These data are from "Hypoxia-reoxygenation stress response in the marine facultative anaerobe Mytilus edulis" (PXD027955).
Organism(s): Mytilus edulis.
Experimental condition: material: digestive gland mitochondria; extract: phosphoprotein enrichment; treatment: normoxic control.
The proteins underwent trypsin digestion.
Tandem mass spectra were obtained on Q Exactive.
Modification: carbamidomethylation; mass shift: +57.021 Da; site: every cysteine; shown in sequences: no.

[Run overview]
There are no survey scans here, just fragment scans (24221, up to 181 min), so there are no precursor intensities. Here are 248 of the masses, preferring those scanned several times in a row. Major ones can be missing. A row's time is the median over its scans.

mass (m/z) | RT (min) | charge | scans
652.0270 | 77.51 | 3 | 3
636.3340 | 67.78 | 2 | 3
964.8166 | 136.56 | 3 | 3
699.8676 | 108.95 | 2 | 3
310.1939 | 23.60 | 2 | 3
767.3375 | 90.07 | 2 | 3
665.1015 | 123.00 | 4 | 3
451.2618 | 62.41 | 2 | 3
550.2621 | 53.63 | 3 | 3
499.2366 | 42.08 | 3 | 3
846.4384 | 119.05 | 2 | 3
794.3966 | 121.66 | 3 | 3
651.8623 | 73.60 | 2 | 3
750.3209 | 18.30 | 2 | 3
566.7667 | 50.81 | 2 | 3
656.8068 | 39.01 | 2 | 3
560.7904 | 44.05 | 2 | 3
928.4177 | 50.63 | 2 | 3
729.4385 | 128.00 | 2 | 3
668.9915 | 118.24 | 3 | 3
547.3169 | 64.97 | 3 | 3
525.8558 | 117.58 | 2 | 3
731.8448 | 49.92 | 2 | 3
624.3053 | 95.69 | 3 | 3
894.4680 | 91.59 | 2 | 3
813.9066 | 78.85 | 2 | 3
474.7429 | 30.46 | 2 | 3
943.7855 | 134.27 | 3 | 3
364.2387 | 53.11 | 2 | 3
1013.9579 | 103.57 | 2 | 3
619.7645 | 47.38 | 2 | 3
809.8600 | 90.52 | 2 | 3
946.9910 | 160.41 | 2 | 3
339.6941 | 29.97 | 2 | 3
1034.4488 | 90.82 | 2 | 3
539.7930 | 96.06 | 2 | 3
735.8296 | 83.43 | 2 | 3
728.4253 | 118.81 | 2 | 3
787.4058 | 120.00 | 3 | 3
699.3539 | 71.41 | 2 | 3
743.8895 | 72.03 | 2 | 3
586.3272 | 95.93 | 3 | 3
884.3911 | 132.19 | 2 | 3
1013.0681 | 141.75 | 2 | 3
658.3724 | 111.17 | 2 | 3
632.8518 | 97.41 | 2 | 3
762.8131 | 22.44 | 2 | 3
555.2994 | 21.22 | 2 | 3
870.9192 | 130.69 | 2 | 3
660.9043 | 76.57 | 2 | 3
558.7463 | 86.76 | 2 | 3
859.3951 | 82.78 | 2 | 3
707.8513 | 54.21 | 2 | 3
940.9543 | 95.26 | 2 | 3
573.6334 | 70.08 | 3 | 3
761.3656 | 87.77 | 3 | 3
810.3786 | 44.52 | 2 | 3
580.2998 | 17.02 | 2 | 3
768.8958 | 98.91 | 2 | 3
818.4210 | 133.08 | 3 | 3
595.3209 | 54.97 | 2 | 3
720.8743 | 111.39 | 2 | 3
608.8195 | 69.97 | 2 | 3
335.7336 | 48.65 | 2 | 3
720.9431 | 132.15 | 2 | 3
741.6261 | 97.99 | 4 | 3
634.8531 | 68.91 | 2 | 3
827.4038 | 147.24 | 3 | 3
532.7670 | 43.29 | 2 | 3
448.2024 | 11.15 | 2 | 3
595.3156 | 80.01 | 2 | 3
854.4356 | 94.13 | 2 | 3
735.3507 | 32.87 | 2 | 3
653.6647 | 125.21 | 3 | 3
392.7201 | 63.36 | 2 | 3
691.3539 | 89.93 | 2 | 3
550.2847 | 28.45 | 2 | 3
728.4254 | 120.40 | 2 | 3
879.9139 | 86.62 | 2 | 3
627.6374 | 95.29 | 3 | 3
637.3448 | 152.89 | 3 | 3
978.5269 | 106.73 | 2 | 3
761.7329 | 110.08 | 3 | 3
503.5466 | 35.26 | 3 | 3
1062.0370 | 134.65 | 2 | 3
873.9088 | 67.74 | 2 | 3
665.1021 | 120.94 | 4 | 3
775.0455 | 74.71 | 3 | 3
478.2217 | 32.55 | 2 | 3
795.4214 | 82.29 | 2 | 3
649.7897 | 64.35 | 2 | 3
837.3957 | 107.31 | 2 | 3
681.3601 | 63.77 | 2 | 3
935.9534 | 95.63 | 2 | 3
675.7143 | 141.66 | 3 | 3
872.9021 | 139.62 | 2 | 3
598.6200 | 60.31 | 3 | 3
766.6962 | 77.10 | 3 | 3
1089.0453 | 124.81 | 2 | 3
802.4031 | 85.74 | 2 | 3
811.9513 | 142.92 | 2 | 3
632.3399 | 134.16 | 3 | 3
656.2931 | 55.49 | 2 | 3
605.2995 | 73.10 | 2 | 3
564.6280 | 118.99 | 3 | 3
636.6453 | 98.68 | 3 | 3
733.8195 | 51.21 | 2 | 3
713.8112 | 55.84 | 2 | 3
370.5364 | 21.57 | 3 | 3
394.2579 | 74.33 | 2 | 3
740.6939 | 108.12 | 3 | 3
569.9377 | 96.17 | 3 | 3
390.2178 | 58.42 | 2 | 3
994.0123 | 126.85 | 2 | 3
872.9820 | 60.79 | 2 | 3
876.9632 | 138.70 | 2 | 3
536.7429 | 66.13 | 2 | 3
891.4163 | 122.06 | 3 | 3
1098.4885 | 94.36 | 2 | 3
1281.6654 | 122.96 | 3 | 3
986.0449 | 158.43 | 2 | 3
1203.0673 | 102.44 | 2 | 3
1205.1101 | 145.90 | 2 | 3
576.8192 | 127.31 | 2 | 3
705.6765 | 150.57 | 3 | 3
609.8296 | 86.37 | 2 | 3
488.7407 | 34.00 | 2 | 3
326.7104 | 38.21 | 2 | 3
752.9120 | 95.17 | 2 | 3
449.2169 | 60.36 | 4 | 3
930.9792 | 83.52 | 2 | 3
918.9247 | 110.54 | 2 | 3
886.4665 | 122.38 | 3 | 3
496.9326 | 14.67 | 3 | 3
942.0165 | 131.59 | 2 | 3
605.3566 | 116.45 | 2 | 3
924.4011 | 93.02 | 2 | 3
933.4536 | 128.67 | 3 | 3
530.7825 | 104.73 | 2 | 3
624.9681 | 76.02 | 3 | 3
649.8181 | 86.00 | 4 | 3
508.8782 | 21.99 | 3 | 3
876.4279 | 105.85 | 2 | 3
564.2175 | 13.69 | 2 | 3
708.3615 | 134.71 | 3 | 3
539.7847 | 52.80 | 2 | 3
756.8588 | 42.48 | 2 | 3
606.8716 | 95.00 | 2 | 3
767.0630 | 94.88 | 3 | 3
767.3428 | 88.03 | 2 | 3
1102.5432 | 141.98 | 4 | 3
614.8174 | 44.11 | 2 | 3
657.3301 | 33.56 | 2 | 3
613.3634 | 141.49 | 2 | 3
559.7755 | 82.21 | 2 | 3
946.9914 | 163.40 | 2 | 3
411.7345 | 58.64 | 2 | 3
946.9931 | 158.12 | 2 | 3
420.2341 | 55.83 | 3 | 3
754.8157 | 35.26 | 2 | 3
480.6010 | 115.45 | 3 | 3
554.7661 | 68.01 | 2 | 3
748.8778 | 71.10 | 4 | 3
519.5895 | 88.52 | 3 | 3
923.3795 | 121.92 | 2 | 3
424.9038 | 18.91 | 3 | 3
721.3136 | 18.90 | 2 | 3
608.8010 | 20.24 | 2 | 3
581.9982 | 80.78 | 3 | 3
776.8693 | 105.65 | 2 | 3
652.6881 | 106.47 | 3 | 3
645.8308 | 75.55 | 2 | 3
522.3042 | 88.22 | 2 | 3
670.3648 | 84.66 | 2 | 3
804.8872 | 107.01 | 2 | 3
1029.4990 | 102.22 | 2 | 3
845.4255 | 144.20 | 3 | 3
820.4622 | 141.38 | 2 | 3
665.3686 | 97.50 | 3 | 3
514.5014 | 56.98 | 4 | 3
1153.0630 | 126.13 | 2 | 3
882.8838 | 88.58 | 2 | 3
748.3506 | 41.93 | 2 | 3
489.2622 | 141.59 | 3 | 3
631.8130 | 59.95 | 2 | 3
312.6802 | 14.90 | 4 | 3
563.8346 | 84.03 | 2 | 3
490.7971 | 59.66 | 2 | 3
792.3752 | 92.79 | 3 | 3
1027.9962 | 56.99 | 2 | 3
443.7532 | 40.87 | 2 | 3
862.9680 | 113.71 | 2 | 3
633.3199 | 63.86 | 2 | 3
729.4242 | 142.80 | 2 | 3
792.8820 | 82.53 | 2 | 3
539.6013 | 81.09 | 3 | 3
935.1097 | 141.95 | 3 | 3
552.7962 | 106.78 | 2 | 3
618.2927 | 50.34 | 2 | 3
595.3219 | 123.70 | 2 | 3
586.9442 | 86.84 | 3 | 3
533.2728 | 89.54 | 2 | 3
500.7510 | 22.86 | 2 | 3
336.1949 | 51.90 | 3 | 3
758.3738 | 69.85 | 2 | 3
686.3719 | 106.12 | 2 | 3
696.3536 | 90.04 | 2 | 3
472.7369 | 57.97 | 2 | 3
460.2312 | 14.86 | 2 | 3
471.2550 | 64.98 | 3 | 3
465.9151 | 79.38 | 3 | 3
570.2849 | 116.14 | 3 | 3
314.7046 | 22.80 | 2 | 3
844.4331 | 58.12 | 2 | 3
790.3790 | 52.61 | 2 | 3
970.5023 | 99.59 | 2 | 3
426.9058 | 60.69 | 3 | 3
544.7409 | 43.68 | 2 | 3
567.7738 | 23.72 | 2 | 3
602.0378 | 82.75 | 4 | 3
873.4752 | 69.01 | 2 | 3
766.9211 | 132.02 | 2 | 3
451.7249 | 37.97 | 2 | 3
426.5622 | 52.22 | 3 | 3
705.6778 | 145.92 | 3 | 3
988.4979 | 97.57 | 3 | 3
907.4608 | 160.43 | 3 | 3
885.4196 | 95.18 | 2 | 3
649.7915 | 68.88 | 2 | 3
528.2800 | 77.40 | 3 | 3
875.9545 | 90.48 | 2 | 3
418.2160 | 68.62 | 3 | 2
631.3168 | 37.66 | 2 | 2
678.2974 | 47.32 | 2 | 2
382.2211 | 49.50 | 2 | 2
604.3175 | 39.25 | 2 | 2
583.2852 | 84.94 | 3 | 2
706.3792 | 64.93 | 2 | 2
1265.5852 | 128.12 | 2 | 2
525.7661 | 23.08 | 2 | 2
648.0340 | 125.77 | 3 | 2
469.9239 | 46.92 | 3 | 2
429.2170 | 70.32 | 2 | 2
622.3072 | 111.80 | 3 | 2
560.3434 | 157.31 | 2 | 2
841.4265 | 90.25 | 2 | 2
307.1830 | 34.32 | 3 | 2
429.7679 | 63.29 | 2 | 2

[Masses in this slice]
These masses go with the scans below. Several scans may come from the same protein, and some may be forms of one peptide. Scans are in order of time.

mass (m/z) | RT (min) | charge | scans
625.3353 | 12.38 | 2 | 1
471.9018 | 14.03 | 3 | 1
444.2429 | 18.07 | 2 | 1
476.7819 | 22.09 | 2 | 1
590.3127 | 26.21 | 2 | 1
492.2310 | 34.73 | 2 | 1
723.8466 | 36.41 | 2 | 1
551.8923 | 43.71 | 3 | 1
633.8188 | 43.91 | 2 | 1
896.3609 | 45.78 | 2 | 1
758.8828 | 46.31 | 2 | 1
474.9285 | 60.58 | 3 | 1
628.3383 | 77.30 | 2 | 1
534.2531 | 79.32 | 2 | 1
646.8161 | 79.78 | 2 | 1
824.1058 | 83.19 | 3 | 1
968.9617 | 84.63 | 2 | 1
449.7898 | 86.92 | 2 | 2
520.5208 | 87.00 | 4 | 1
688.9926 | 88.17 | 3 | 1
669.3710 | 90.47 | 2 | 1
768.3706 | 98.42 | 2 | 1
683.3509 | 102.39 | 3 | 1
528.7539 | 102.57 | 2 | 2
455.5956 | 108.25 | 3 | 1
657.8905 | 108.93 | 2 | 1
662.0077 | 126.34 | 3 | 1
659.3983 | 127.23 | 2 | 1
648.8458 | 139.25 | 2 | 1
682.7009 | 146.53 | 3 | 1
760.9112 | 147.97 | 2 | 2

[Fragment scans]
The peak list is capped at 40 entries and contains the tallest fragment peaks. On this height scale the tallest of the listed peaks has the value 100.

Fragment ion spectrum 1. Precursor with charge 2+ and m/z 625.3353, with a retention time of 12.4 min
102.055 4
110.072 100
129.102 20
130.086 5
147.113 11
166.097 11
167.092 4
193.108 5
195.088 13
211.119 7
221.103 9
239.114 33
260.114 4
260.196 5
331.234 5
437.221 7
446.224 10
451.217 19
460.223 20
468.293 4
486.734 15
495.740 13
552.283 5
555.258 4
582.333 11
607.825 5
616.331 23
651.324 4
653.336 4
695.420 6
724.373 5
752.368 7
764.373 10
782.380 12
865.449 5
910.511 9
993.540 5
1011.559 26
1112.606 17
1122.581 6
Interpretation: HTTGSALGGHAIK - confident, 99%
Peak identities:
  147.113 y1
  260.196 y2
  331.234 y3
  468.293 y4
  582.333 y6
  695.420 y7
  910.511 y10
  1011.559 y11
  1112.606 y12
  239.114 b2
  555.258 b6
  782.380 b9
  460.223 b10++
  495.740 b11++
  552.283 b12++
  129.102 y1-H2O
  130.086 y1-NH3
  993.540 y11-H2O
  221.103 b2-H2O
  764.373 b9-H2O
  451.217 b10-H2O++
  486.734 b11-H2O++
  211.119 a2
  616.331 parent-H2O++
  167.092 internal GH-CO
  195.088 internal GH
  110.072 immonium H

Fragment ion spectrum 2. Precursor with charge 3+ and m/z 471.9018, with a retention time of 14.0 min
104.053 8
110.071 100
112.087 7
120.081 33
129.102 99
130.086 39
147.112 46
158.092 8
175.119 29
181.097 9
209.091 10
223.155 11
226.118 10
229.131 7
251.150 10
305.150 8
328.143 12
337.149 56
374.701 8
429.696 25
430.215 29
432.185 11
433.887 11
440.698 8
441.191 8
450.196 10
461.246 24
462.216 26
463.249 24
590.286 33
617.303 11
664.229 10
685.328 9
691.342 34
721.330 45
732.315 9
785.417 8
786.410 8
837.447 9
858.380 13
Interpretation: NKAEIHMESQAR - probable, 90%
Peak identities:
  175.119 y1
  461.246 y4
  590.286 y5
  721.330 y6
  858.380 y7
  429.696 y7++
  433.887 y11+++
  158.092 y1-NH3
  229.131 y2-NH3
  226.118 b2-NH3
  104.053 immonium M
  110.071 immonium H
  112.087 immonium R-NH3

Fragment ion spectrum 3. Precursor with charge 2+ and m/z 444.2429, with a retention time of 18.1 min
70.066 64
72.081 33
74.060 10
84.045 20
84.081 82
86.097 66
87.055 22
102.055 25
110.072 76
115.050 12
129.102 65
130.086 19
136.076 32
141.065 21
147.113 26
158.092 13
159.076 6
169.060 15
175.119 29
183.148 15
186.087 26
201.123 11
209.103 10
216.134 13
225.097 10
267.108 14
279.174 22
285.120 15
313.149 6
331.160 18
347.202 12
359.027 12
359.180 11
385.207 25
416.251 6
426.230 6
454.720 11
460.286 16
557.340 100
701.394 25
Interpretation: ANGSPIATR with an M+1 precursor - confident, 99%
Peak identities:
  175.119 y1
  347.202 y3
  460.286 y4
  557.340 y5
  279.174 y5++
  701.394 y7
  186.087 b2
  169.060 b2-NH3
  225.097 b3-H2O
  158.092 a2
  70.066 immonium P
  74.060 immonium T
  86.097 immonium L/I
  87.055 immonium N

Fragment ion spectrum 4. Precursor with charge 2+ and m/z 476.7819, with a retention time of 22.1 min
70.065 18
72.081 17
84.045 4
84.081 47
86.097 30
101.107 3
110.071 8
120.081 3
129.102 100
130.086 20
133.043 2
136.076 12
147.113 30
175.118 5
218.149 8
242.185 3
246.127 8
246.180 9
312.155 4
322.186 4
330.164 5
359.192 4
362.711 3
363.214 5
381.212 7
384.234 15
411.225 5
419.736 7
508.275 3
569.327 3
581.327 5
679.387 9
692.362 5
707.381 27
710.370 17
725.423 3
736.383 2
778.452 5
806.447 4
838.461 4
Interpretation: LKESLYAK with an M+1 precursor - probable, 85%
Peak identities:
  147.113 y1
  218.149 y2
  381.212 y3
  581.327 y5
  710.370 y6
  838.461 y7
  419.736 y7++
  242.185 b2
  129.102 y1-H2O
  130.086 y1-NH3
  692.362 y6-H2O
  411.225 y7-NH3++
  359.192 b6-NH3++
  312.155 internal ESL-H2O
  330.164 internal ESL
  84.045 immonium E-H2O
  84.081 immonium K-NH3
  86.097 immonium L/I
  101.107 immonium K
  136.076 immonium Y

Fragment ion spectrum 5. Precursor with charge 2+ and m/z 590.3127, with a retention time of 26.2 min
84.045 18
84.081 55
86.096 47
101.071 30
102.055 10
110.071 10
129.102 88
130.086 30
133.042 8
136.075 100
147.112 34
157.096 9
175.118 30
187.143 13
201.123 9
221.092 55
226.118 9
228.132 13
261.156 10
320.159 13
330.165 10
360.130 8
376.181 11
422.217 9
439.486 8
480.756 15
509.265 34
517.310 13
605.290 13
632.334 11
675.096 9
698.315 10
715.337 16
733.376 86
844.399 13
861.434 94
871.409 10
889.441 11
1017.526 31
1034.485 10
Interpretation: no confident match

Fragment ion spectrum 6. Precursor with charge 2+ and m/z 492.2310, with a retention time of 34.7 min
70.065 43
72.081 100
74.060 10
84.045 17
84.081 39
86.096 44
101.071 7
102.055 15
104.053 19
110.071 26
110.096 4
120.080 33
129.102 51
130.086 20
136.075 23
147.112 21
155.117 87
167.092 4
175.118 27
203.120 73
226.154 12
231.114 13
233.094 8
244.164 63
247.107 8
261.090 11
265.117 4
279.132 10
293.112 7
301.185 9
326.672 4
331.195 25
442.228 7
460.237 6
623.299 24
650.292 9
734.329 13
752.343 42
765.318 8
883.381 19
Interpretation: VMEYESPK with an M+1 precursor - confident, 99%
Peak identities:
  147.112 y1
  244.164 y2
  331.195 y3
  460.237 y4
  623.299 y5
  752.343 y6
  883.381 y7
  231.114 b2
  129.102 y1-H2O
  130.086 y1-NH3
  226.154 y2-H2O
  442.228 y4-H2O
  734.329 y6-H2O
  203.120 a2
  233.094 internal ME-CO
  261.090 internal ME
  265.117 internal EY-CO
  293.112 internal EY
  70.065 immonium P
  72.081 immonium V
  84.045 immonium E-H2O
  84.081 immonium K-NH3
  102.055 immonium E
  104.053 immonium M
  136.075 immonium Y

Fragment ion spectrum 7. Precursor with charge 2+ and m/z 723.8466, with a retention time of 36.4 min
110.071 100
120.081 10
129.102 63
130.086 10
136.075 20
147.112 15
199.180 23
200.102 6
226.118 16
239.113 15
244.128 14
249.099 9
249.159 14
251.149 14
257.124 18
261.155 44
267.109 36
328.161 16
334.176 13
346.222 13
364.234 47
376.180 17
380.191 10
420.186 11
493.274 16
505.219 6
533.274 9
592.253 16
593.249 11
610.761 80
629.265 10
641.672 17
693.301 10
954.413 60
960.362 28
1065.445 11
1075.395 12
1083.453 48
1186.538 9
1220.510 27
Interpretation: IIHEGGFTSEDNK - confident, 99%
Peak identities:
  147.112 y1
  261.155 y2
  376.180 y3
  505.219 y4
  592.253 y5
  693.301 y6
  954.413 y9
  1083.453 y10
  1220.510 y11
  610.761 y11++
  364.234 b3
  493.274 b4
  1186.538 b11
  129.102 y1-H2O
  130.086 y1-NH3
  244.128 y2-NH3
  1065.445 y10-H2O
  346.222 b3-H2O
  199.180 a2
  239.113 internal HE-CO
  249.099 internal HE-H2O
  251.149 internal IH
  267.109 internal HE
  380.191 internal IHE
  110.071 immonium H
  120.081 immonium F

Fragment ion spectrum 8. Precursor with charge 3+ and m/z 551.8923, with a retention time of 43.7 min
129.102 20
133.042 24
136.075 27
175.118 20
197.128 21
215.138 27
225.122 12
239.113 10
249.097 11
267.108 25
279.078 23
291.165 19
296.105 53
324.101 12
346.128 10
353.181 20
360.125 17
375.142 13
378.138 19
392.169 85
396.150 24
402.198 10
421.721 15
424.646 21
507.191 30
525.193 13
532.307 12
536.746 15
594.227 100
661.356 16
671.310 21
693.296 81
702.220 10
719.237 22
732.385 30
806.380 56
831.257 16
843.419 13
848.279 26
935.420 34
Interpretation: CYEEHEIVSDCGR - confident, 99%
Peak identities:
  175.118 y1
  392.169 y3
  507.191 y4
  594.227 y5
  693.296 y6
  806.380 y7
  935.420 y8
  536.746 y9++
  324.101 b2
  719.237 b5
  360.125 b5++
  848.279 b6
  424.646 b6++
  375.142 y3-NH3
  133.042 a1
  296.105 a2
  239.113 internal EH-CO
  249.097 internal EH-H2O
  267.108 internal EH
  378.138 internal EEH-H2O
  396.150 internal EEH
  525.193 internal EEHE
  136.075 immonium Y

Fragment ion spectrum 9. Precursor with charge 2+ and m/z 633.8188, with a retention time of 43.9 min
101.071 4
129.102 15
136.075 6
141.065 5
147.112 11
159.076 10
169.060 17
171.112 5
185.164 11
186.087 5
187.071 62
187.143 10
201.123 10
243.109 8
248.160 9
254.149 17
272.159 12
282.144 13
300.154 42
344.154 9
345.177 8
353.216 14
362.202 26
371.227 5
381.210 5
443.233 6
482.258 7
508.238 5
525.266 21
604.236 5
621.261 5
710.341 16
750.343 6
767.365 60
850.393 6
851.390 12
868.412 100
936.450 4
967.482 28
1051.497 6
Interpretation: EGLVTGGQYNTK - confident, 99%
Peak identities:
  147.112 y1
  248.160 y2
  362.202 y3
  525.266 y4
  710.341 y6
  767.365 y7
  868.412 y8
  967.482 y9
  187.071 b2
  300.154 b3
  129.102 y1-H2O
  345.177 y3-NH3
  508.238 y4-NH3
  750.343 y7-NH3
  851.390 y8-NH3
  169.060 b2-H2O
  282.144 b3-H2O
  381.210 b4-H2O
  482.258 b5-H2O
  159.076 a2
  272.159 a3
  171.112 internal GL
  186.087 internal GQ
  201.123 internal VT
  243.109 internal GGQ
  344.154 internal TGGQ
  371.227 internal GLVT
  101.071 immonium Q
  136.075 immonium Y

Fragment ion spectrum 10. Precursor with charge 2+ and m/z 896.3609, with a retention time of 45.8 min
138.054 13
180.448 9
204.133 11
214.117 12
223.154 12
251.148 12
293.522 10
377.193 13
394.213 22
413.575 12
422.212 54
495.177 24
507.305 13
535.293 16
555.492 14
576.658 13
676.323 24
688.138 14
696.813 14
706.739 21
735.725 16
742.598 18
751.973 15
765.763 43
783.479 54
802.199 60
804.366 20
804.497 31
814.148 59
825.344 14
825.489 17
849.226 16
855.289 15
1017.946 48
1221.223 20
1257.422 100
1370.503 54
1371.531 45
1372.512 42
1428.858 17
Interpretation: VNAHLSAEDMNDCCR - probable, 90%
Peak identities:
  495.177 y3
  855.289 y6
  1257.422 y10
  1370.503 y11
  214.117 b2
  422.212 b4
  535.293 b5

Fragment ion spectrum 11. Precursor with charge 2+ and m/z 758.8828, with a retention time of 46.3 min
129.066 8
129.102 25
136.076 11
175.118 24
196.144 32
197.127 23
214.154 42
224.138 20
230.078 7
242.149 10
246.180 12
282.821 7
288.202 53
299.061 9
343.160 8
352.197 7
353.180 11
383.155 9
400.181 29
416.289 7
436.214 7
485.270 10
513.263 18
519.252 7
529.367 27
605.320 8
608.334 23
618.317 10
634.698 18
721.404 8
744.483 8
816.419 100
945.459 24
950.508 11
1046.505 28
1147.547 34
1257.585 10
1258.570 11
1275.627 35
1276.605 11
Interpretation: DLNRSNIGDNELR with an M+1 precursor - unlikely, 35% / QLEDSKPASEERK - unlikely, 15%
Peak identities (top candidate):
  175.118 y1
  288.202 y2
  816.419 y7
  343.160 b3
  400.181 internal NIGD

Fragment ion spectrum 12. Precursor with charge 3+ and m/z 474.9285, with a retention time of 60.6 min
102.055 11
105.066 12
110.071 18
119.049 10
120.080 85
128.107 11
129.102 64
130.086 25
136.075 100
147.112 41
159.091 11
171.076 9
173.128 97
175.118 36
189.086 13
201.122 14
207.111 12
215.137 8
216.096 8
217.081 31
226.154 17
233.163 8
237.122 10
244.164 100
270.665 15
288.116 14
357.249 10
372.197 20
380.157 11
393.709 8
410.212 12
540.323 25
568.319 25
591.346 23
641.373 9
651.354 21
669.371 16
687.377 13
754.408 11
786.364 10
Interpretation: SQRPVTYSFLPK - confident, 99%
Peak identities:
  147.112 y1
  244.164 y2
  357.249 y3
  591.346 y5
  754.408 y6
  216.096 b2
  372.197 b3
  568.319 b5
  669.371 b6
  129.102 y1-H2O
  130.086 y1-NH3
  226.154 y2-H2O
  651.354 b6-H2O
  540.323 a5
  641.373 a6
  173.128 internal VT-CO
  201.122 internal VT
  120.080 immonium F
  136.075 immonium Y

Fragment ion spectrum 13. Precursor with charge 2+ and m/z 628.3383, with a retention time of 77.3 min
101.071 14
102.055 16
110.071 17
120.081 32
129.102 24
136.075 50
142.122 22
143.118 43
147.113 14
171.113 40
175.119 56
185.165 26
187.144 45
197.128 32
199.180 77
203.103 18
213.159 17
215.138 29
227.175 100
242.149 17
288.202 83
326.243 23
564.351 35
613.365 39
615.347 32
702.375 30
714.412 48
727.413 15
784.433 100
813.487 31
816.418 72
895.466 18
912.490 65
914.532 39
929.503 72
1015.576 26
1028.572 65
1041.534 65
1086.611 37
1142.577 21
Interpretation: LTEQGYYILR - confident, 99%
Peak identities:
  175.119 y1
  288.202 y2
  564.351 y4
  727.413 y5
  784.433 y6
  912.490 y7
  1041.534 y8
  1142.577 y9
  215.138 b2
  895.466 y7-NH3
  197.128 b2-H2O
  187.144 a2
  101.071 immonium Q
  102.055 immonium E
  136.075 immonium Y

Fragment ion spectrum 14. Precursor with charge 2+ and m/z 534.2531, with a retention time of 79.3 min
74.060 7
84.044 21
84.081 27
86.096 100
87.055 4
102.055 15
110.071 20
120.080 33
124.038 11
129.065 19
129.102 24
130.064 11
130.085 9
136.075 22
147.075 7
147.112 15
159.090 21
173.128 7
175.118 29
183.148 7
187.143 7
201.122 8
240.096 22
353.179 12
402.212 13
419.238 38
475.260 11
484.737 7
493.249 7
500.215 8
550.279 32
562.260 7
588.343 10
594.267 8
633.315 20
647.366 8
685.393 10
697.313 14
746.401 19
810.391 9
Interpretation: EQLM[Oxidation]MPFR - probable, 95%
Peak identities:
  175.118 y1
  419.238 y3
  550.279 y4
  697.313 y5
  810.391 y6
  402.212 y3-NH3
  633.315 y5-CH4SO
  746.401 y6-CH4SO
  240.096 b2-H2O
  353.179 b3-H2O
  500.215 b4-H2O
  102.055 a1
  84.044 immonium E-H2O
  86.096 immonium L/I
  120.080 immonium F

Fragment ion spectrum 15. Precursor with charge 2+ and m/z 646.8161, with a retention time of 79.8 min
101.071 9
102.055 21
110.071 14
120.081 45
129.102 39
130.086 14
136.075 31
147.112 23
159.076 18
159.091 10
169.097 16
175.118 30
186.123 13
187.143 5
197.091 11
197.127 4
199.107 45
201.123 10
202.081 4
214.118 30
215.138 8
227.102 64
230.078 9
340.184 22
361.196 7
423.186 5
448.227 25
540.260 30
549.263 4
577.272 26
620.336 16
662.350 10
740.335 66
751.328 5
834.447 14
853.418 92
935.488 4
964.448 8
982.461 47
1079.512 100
Interpretation: VNPELYESWR - confident, 99%
Peak identities:
  175.118 y1
  361.196 y2
  448.227 y3
  577.272 y4
  740.335 y5
  853.418 y6
  982.461 y7
  1079.512 y8
  540.260 y8++
  214.118 b2
  964.448 y7-H2O
  197.091 b2-NH3
  423.186 b4-NH3
  186.123 a2
  199.107 internal PE-CO
  227.102 internal PE
  340.184 internal PEL
  102.055 immonium E
  136.075 immonium Y
  159.091 immonium W

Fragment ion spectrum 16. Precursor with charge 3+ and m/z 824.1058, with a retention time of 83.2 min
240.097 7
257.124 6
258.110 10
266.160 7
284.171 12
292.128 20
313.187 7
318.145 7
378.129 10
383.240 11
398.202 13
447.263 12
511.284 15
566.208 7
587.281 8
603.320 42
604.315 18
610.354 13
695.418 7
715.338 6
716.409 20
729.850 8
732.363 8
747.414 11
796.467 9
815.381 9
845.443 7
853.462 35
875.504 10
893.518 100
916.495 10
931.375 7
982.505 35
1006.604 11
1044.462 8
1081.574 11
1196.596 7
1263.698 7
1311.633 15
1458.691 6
Interpretation: LAQQYQLAYQEQIPTAQIVHK - confident, 99%
Peak identities:
  284.171 y2
  383.240 y3
  695.418 y6
  796.467 y7
  893.518 y8
  447.263 y8++
  1006.604 y9
  1263.698 y11
  313.187 b3
  732.363 b6
  845.443 b7
  916.495 b8
  266.160 y2-H2O
  875.504 y8-H2O
  587.281 b5-NH3
  715.338 b6-NH3
  240.097 internal QE-H2O
  257.124 internal QQ
  258.110 internal QE
  292.128 internal QY
  398.202 internal PTAQ
  511.284 internal PTAQI
  610.354 internal PTAQIV

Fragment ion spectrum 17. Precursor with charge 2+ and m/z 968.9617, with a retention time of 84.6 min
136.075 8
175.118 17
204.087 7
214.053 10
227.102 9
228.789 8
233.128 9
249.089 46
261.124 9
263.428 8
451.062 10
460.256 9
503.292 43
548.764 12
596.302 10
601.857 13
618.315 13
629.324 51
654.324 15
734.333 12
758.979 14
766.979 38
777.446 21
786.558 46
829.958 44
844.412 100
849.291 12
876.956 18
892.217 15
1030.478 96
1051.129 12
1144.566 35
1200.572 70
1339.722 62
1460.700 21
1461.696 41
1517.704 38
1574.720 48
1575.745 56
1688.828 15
Interpretation: TM[Oxidation]IGGPYGLGEPEDQSLR with an M+1 precursor - confident, 99%
Peak identities:
  175.118 y1
  503.292 y4
  618.315 y5
  844.412 y7
  1030.478 y9
  1200.572 y11
  1460.700 y13
  1517.704 y14
  1574.720 y15
  249.089 b2
  227.102 internal EP
  233.128 internal M[Oxidation]I-CO
  261.124 internal M[Oxidation]I
  136.075 immonium Y
  1461.696 y13 iso1

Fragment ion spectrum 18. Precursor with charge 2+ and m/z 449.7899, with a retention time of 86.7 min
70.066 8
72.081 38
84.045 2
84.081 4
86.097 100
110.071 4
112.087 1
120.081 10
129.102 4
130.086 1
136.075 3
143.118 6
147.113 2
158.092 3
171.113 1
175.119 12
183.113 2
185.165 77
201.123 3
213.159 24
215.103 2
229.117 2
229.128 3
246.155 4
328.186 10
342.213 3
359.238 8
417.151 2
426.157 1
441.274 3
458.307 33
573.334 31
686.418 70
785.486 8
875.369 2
Interpretation: LVLDVIAR - confident, 99%
Peak identities:
  175.119 y1
  246.155 y2
  359.238 y3
  458.307 y4
  573.334 y5
  686.418 y6
  785.486 y7
  213.159 b2
  441.274 b4
  158.092 y1-NH3
  229.128 y2-NH3
  342.213 y3-NH3
  185.165 a2
  201.123 internal LD-CO
  215.103 internal DV
  229.117 internal LD
  328.186 internal VLD
  72.081 immonium V
  86.097 immonium L/I
  112.087 immonium R-NH3

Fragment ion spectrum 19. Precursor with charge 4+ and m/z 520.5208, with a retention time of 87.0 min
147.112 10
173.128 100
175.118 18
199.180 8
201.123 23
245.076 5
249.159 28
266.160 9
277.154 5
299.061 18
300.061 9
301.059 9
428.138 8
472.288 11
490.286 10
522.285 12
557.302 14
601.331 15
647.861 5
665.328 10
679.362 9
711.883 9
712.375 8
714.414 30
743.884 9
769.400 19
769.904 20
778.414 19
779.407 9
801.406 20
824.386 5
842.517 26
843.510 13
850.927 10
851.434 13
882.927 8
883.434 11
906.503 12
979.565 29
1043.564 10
Interpretation: SILYDENSIHKIEM[Oxidation]ITR with an M+1 precursor - confident, 99%
Peak identities:
  175.118 y1
  665.328 y5
  778.414 y6
  906.503 y7
  1043.564 y8
  522.285 y8++
  679.362 y11++
  743.884 y12++
  801.406 y13++
  882.927 y14++
  201.123 b2
  472.288 y4-CH4SO
  601.331 y5-CH4SO
  714.414 y6-CH4SO
  979.565 y8-CH4SO
  490.286 y8-CH4SO++
  711.883 y12-CH4SO++
  769.400 y13-CH4SO++
  850.927 y14-CH4SO++
  173.128 a2
  245.076 internal DE
  249.159 internal LY-CO
  266.160 internal HK
  277.154 internal LY
  769.904 y13-CH4SO++ iso1
  851.434 y14-CH4SO++ iso1
  883.434 y14++ iso1

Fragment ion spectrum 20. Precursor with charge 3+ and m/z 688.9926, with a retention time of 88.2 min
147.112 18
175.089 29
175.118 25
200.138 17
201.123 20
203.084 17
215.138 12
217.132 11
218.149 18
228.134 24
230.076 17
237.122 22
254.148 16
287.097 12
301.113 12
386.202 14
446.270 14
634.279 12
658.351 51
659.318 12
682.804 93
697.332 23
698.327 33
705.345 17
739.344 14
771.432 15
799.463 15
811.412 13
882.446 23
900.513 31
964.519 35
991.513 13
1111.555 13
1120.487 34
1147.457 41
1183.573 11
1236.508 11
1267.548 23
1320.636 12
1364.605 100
Interpretation: AMGTLNIPFGENDRESDAK - probable, 90%
Peak identities:
  147.112 y1
  218.149 y2
  705.345 y6
  1120.487 y10
  1267.548 y11
  634.279 y11++
  1364.605 y12
  682.804 y12++
  739.344 y13++
  203.084 b2
  200.138 y2-H2O
  201.123 y2-NH3
  175.089 a2
  215.138 internal TL
  228.134 internal LN
  230.076 internal ND
  301.113 internal GEN
  386.202 internal GTLN

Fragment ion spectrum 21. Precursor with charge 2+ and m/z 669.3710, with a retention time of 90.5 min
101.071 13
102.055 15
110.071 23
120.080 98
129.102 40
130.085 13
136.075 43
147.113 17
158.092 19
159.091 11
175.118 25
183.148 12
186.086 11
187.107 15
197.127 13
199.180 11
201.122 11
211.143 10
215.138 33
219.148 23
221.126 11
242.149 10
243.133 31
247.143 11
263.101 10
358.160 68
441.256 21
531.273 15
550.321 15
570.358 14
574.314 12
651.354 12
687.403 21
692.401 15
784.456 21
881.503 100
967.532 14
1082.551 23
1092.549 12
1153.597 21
Interpretation: LEDVPPLLENAK - confident, 99%
Peak identities:
  147.113 y1
  574.314 y5
  687.403 y6
  784.456 y7
  881.503 y8
  441.256 y8++
  243.133 b2
  358.160 b3
  129.102 y1-H2O
  130.085 y1-NH3
  201.122 y2-NH3
  215.138 a2
  550.321 internal PPLLE
  102.055 immonium E

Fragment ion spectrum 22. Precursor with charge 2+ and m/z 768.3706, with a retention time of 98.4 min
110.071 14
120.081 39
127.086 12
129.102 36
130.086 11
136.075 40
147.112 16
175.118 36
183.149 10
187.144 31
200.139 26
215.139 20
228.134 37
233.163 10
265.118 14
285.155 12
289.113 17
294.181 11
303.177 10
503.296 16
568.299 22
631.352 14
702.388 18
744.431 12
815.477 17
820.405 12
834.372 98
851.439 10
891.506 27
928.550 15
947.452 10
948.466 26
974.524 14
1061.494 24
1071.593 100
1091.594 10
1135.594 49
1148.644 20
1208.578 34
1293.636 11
Interpretation: AMGTLNIPFGENDR with an M+1 precursor - likely, 75%
Peak identities:
  175.118 y1
  834.372 y7
  947.452 y8
  1061.494 y9
  120.081 immonium F

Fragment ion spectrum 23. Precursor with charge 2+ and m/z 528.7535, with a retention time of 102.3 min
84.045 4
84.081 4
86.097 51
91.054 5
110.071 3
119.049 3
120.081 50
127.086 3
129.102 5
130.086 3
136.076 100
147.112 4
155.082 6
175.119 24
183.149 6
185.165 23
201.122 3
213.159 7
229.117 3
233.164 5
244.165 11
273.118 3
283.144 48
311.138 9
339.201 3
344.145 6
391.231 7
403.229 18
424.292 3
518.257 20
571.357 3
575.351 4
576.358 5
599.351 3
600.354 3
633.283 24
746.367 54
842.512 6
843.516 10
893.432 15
Interpretation: YFLDDLDR - confident, 99%
Peak identities:
  175.119 y1
  403.229 y3
  518.257 y4
  633.283 y5
  746.367 y6
  893.432 y7
  311.138 b2
  273.118 y2-NH3
  283.144 a2
  201.122 internal LD-CO
  229.117 internal LD
  344.145 internal LDD
  86.097 immonium L/I
  120.081 immonium F
  136.076 immonium Y

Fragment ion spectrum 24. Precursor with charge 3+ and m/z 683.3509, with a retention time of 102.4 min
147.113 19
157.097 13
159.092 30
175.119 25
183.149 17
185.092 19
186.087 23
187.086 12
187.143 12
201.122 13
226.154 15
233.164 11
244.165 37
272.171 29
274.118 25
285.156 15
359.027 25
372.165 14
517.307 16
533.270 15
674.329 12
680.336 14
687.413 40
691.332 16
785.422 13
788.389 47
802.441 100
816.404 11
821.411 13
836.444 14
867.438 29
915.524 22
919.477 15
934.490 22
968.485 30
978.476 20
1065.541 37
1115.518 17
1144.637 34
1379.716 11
Interpretation: SPIFSHFSETLN[Deamidated]GLQTIR - probable, 90%
Peak identities:
  175.119 y1
  517.307 y4
  687.413 y6
  802.441 y7
  915.524 y8
  1379.716 y12
  185.092 b2
  816.404 b7
  1115.518 b10-H2O
  157.097 a2
  372.165 internal FSH

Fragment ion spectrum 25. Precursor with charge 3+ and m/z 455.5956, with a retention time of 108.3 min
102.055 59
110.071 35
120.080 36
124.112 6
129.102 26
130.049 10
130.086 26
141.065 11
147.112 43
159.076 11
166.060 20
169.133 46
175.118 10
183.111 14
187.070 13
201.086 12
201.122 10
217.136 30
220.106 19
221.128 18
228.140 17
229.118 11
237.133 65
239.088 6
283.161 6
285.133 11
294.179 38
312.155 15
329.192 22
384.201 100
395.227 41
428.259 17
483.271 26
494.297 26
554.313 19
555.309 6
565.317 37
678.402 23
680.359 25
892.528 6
Interpretation: LMLDTILHVPGR - confident, 99%
Peak identities:
  175.118 y1
  329.192 y3
  428.259 y4
  565.317 y5
  283.161 y5++
  678.402 y6
  892.528 y8
  217.136 a2
  110.071 immonium H
Probably mixed in: VHFVAEGEVTFK (3+), giving y1 147.112, b2 237.133, y2 294.179, b3 384.201, y3 395.227, b4 483.271, y4 494.297, y6 680.359

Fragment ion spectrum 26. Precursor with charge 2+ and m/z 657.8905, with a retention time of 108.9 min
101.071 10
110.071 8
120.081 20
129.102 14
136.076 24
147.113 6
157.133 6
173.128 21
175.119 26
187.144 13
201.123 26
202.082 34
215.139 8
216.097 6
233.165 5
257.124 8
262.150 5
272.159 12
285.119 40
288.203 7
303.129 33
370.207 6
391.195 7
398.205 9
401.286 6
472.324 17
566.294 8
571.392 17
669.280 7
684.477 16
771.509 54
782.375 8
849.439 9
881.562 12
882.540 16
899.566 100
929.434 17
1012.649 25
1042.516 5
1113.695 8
Interpretation: SNTIQSLVAIIR - confident, 99%
Peak identities:
  175.119 y1
  288.203 y2
  401.286 y3
  472.324 y4
  571.392 y5
  684.477 y6
  771.509 y7
  899.566 y8
  1012.649 y9
  1113.695 y10
  202.082 b2
  303.129 b3
  881.562 y8-H2O
  882.540 y8-NH3
  285.119 b3-H2O
  398.205 b4-H2O
  173.128 internal SL-CO
  187.144 internal TI-CO
  201.123 internal SL
  215.139 internal TI
  216.097 internal NT
  101.071 immonium Q

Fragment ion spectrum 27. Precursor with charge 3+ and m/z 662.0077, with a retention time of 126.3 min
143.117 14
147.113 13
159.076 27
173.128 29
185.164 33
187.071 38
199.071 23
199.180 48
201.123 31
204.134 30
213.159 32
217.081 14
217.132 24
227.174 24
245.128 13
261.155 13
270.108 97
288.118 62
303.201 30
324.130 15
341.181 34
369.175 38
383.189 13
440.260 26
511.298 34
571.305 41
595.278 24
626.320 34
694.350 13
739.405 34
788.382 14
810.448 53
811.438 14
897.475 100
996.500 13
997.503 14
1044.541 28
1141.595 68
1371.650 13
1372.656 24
Interpretation: ADTVLLDDPFSALDAHVGK - confident, 99%
Peak identities:
  147.113 y1
  204.134 y2
  303.201 y3
  440.260 y4
  511.298 y5
  626.320 y6
  739.405 y7
  810.448 y8
  897.475 y9
  1044.541 y10
  1141.595 y11
  571.305 y11++
  1371.650 y13
  187.071 b2
  288.118 b3
  270.108 b3-H2O
  369.175 b4-H2O
  159.076 a2
  173.128 internal TV-CO
  185.164 internal VL-CO
  199.071 internal DT-H2O
  199.180 internal LL-CO
  201.123 internal TV
  213.159 internal VL
  217.081 internal DT
  217.132 internal PF-CO
  227.174 internal LL
  245.128 internal PF
  324.130 internal DAH

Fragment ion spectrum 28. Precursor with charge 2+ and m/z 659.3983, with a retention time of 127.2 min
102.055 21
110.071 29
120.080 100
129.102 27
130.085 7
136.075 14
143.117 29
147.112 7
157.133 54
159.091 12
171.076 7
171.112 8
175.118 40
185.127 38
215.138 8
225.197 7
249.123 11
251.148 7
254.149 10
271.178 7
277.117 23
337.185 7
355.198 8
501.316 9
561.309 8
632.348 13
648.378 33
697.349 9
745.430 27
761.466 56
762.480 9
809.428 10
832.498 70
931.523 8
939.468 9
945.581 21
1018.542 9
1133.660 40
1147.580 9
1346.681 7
Interpretation: ALSTLALFNVLR - confident, 99%
Peak identities:
  175.118 y1
  501.316 y4
  648.378 y5
  761.466 y6
  832.498 y7
  945.581 y8
  1133.660 y10
  185.127 b2
  931.523 b9
  271.178 y2-NH3
  254.149 b3-H2O
  355.198 b4-H2O
  157.133 a2
  215.138 internal TL
  120.080 immonium F

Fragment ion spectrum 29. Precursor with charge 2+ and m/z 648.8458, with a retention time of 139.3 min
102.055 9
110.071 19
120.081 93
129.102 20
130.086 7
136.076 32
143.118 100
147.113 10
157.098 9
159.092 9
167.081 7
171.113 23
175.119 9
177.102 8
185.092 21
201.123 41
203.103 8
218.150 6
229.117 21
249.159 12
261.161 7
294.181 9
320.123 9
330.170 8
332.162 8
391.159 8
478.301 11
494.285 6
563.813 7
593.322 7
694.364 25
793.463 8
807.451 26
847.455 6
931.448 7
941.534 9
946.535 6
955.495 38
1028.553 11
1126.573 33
Interpretation: AVDGFLTDLFAK - confident, 99%
Peak identities:
  147.113 y1
  218.150 y2
  478.301 y4
  593.322 y5
  694.364 y6
  807.451 y7
  1126.573 y10
  171.113 b2
  129.102 y1-H2O
  130.086 y1-NH3
  201.123 y2-NH3
  143.118 a2
  229.117 internal DL
  320.123 internal DGF
  120.081 immonium F

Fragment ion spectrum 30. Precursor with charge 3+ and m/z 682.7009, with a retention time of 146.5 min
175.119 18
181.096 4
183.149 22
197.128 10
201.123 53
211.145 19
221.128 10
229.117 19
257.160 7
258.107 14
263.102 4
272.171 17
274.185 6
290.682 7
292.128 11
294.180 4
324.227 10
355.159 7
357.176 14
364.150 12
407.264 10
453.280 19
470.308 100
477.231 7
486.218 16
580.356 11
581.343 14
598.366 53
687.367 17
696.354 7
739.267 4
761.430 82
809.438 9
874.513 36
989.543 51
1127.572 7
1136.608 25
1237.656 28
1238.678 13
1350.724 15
Interpretation: DLQEPILTFDLYQPVVR - confident, 99%
Peak identities:
  175.119 y1
  274.185 y2
  470.308 y4
  598.366 y5
  761.430 y6
  874.513 y7
  989.543 y8
  1136.608 y9
  1237.656 y10
  229.117 b2
  357.176 b3
  486.218 b4
  696.354 b6
  809.438 b7
  257.160 y2-NH3
  453.280 y4-NH3
  581.343 y5-NH3
  201.123 a2
  183.149 internal PI-CO
  197.128 internal PV
  211.145 internal PI
  258.107 internal QE
  263.102 internal FD
  292.128 internal YQ
  324.227 internal PIL
  355.159 internal QEP
  364.150 internal TFD
  477.231 internal LTFD
  687.367 internal PILTFD

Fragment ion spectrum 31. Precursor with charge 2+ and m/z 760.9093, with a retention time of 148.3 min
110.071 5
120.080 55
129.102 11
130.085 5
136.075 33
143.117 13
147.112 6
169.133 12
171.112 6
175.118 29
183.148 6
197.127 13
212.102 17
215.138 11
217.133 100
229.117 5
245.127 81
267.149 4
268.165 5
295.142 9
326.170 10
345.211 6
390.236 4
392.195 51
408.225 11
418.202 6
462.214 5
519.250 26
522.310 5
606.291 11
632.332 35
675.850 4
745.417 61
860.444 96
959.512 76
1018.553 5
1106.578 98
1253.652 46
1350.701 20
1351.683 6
Interpretation: GLPFFVDLLTQDR - confident, 99%
Peak identities:
  175.118 y1
  418.202 y3
  519.250 y4
  632.332 y5
  745.417 y6
  860.444 y7
  959.512 y8
  1106.578 y9
  1253.652 y10
  1350.701 y11
  675.850 y11++
  171.112 b2
  268.165 b3
  143.117 a2
  197.127 internal LT-H2O
  215.138 internal LT
  217.133 internal PF-CO
  229.117 internal DL
  245.127 internal PF
  267.149 internal FF-CO
  295.142 internal FF
  392.195 internal PFF
  606.291 internal PFFVD
  120.080 immonium F

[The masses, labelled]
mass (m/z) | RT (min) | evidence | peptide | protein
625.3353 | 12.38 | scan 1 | HTTGSALGGHAIK | Cathepsin B-like cysteine proteinase (A0A8S3UY23)
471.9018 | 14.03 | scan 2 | NKAEIHMESQAR | Protein flightless-1 homolog,Protein flightless-1 (A0A8S3ULR6)
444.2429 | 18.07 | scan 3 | ANGSPIATR with an M+1 precursor | Protein flightless-1 homolog,Protein flightless-1 (A0A8S3ULR6)
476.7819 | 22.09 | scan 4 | LKESLYAK with an M+1 precursor | -
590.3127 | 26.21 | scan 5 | unassigned | -
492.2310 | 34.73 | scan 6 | VMEYESPK with an M+1 precursor | ABCC9 (A0A8S3VBW3)
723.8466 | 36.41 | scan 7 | IIHEGGFTSEDNK | GNAO (A0A8S3RAD4)
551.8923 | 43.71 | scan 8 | CYEEHEIVSDCGR | COX assembly mitochondrial protein (A0A8S3PNI6)
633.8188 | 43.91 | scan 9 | EGLVTGGQYNTK | Cathepsin B-like cysteine proteinase (A0A8S3UY23)
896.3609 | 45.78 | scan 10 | VNAHLSAEDMNDCCR | Cathepsin B-like cysteine proteinase (A0A8S3UY23)
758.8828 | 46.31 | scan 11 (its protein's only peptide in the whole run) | DLNRSNIGDNELR with an M+1 precursor (only a guess) | Potassium channel subfamily T member 2 (A0A8S3QQX7), if the peptide is right (rests on one peptide)
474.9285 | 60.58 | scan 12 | SQRPVTYSFLPK | COX assembly mitochondrial protein (A0A8S3PNI6)
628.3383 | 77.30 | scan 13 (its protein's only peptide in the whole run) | LTEQGYYILR | Fibrinogen C-terminal domain-containing protein (A0A8S3VCY2) (rests on one peptide)
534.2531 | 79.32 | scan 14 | EQLM[Oxidation]MPFR | COX assembly mitochondrial protein (A0A8S3PNI6)
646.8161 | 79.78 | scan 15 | VNPELYESWR | ABCC9 (A0A8S3VBW3)
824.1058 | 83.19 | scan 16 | LAQQYQLAYQEQIPTAQIVHK | Proteasome subunit alpha type (A0A8S3UYV2)
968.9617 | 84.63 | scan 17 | TM[Oxidation]IGGPYGLGEPEDQSLR with an M+1 precursor | COX assembly mitochondrial protein (A0A8S3PNI6)
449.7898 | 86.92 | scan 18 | LVLDVIAR | GNAO (A0A8S3RAD4)
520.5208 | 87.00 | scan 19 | SILYDENSIHKIEM[Oxidation]ITR with an M+1 precursor | Proteasome subunit alpha type (A0A8S3UYV2)
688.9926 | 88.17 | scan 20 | AMGTLNIPFGENDRESDAK | GNAO (A0A8S3RAD4)
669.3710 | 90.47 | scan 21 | LEDVPPLLENAK | Protein flightless-1 homolog,Protein flightless-1 (A0A8S3ULR6)
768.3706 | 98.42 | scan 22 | AMGTLNIPFGENDR with an M+1 precursor (uncertain) | GNAO (A0A8S3RAD4), if the peptide is right
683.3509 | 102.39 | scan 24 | SPIFSHFSETLN[Deamidated]GLQTIR | ABCC9 (A0A8S3VBW3)
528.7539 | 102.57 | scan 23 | YFLDDLDR | GNAO (A0A8S3RAD4)
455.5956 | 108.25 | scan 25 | LMLDTILHVPGR | ABCC9 (A0A8S3VBW3)
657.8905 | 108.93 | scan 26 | SNTIQSLVAIIR | GNAO (A0A8S3RAD4)
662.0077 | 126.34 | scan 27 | ADTVLLDDPFSALDAHVGK | ABCC9 (A0A8S3VBW3)
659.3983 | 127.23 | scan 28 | ALSTLALFNVLR | ABCC9 (A0A8S3VBW3)
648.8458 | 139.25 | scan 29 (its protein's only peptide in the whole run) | AVDGFLTDLFAK | DEPDC5 (A0A8S3RDL5) (rests on one peptide)
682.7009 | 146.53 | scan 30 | DLQEPILTFDLYQPVVR | Rho GTPase-activating protein 1,Rho GTPase-activating protein 68F,Rho GTPase-activating protein 8 (A0A8S3PZ14)
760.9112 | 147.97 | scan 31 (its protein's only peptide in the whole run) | GLPFFVDLLTQDR | CTNND2 (A0A8S3VNP9) (rests on one peptide)

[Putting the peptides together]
- Scans 1, 9 and 10: 3 peptides of Cathepsin B-like cysteine proteinase (MEDL_62727, A0A8S3UY23). These scans cover residues 99-113, 134-145 and 242-254 of its 265 residues.
- Scans 2, 3 and 21: 3 peptides of Protein flightless-1 homolog,Protein flightless-1 (MEDL_56595, A0A8S3ULR6). These scans cover residues 116-127, 1353-1364 and 1696-1704 of its 1738 residues.
- Scans 6, 15, 24, 25, 27 and 28: 6 peptides of ABCC9 (MEDL_63828, A0A8S3VBW3). These scans cover residues 518-529, 838-856, 910-919, 1140-1151, 1238-1255 and 1595-1602 of its 1622 residues.
- Scans 7, 18, 20, 23 and 26: 5 peptides of GNAO (MEDL_18185, A0A8S3RAD4). These scans cover residues 55-67, 75-113 and 155-162 of its 354 residues. Scan 22 may belong here too.
- Scans 8, 12, 14 and 17: 4 peptides of COX assembly mitochondrial protein (MEDL_696, A0A8S3PNI6). These scans cover residues 16-45, 66-78 and 80-87 of its 165 residues.
- Scans 16 and 19: 2 peptides of Proteasome subunit alpha type (MEDL_62465, A0A8S3UYV2). These scans cover residues 53-69 and 92-112 of its 231 residues.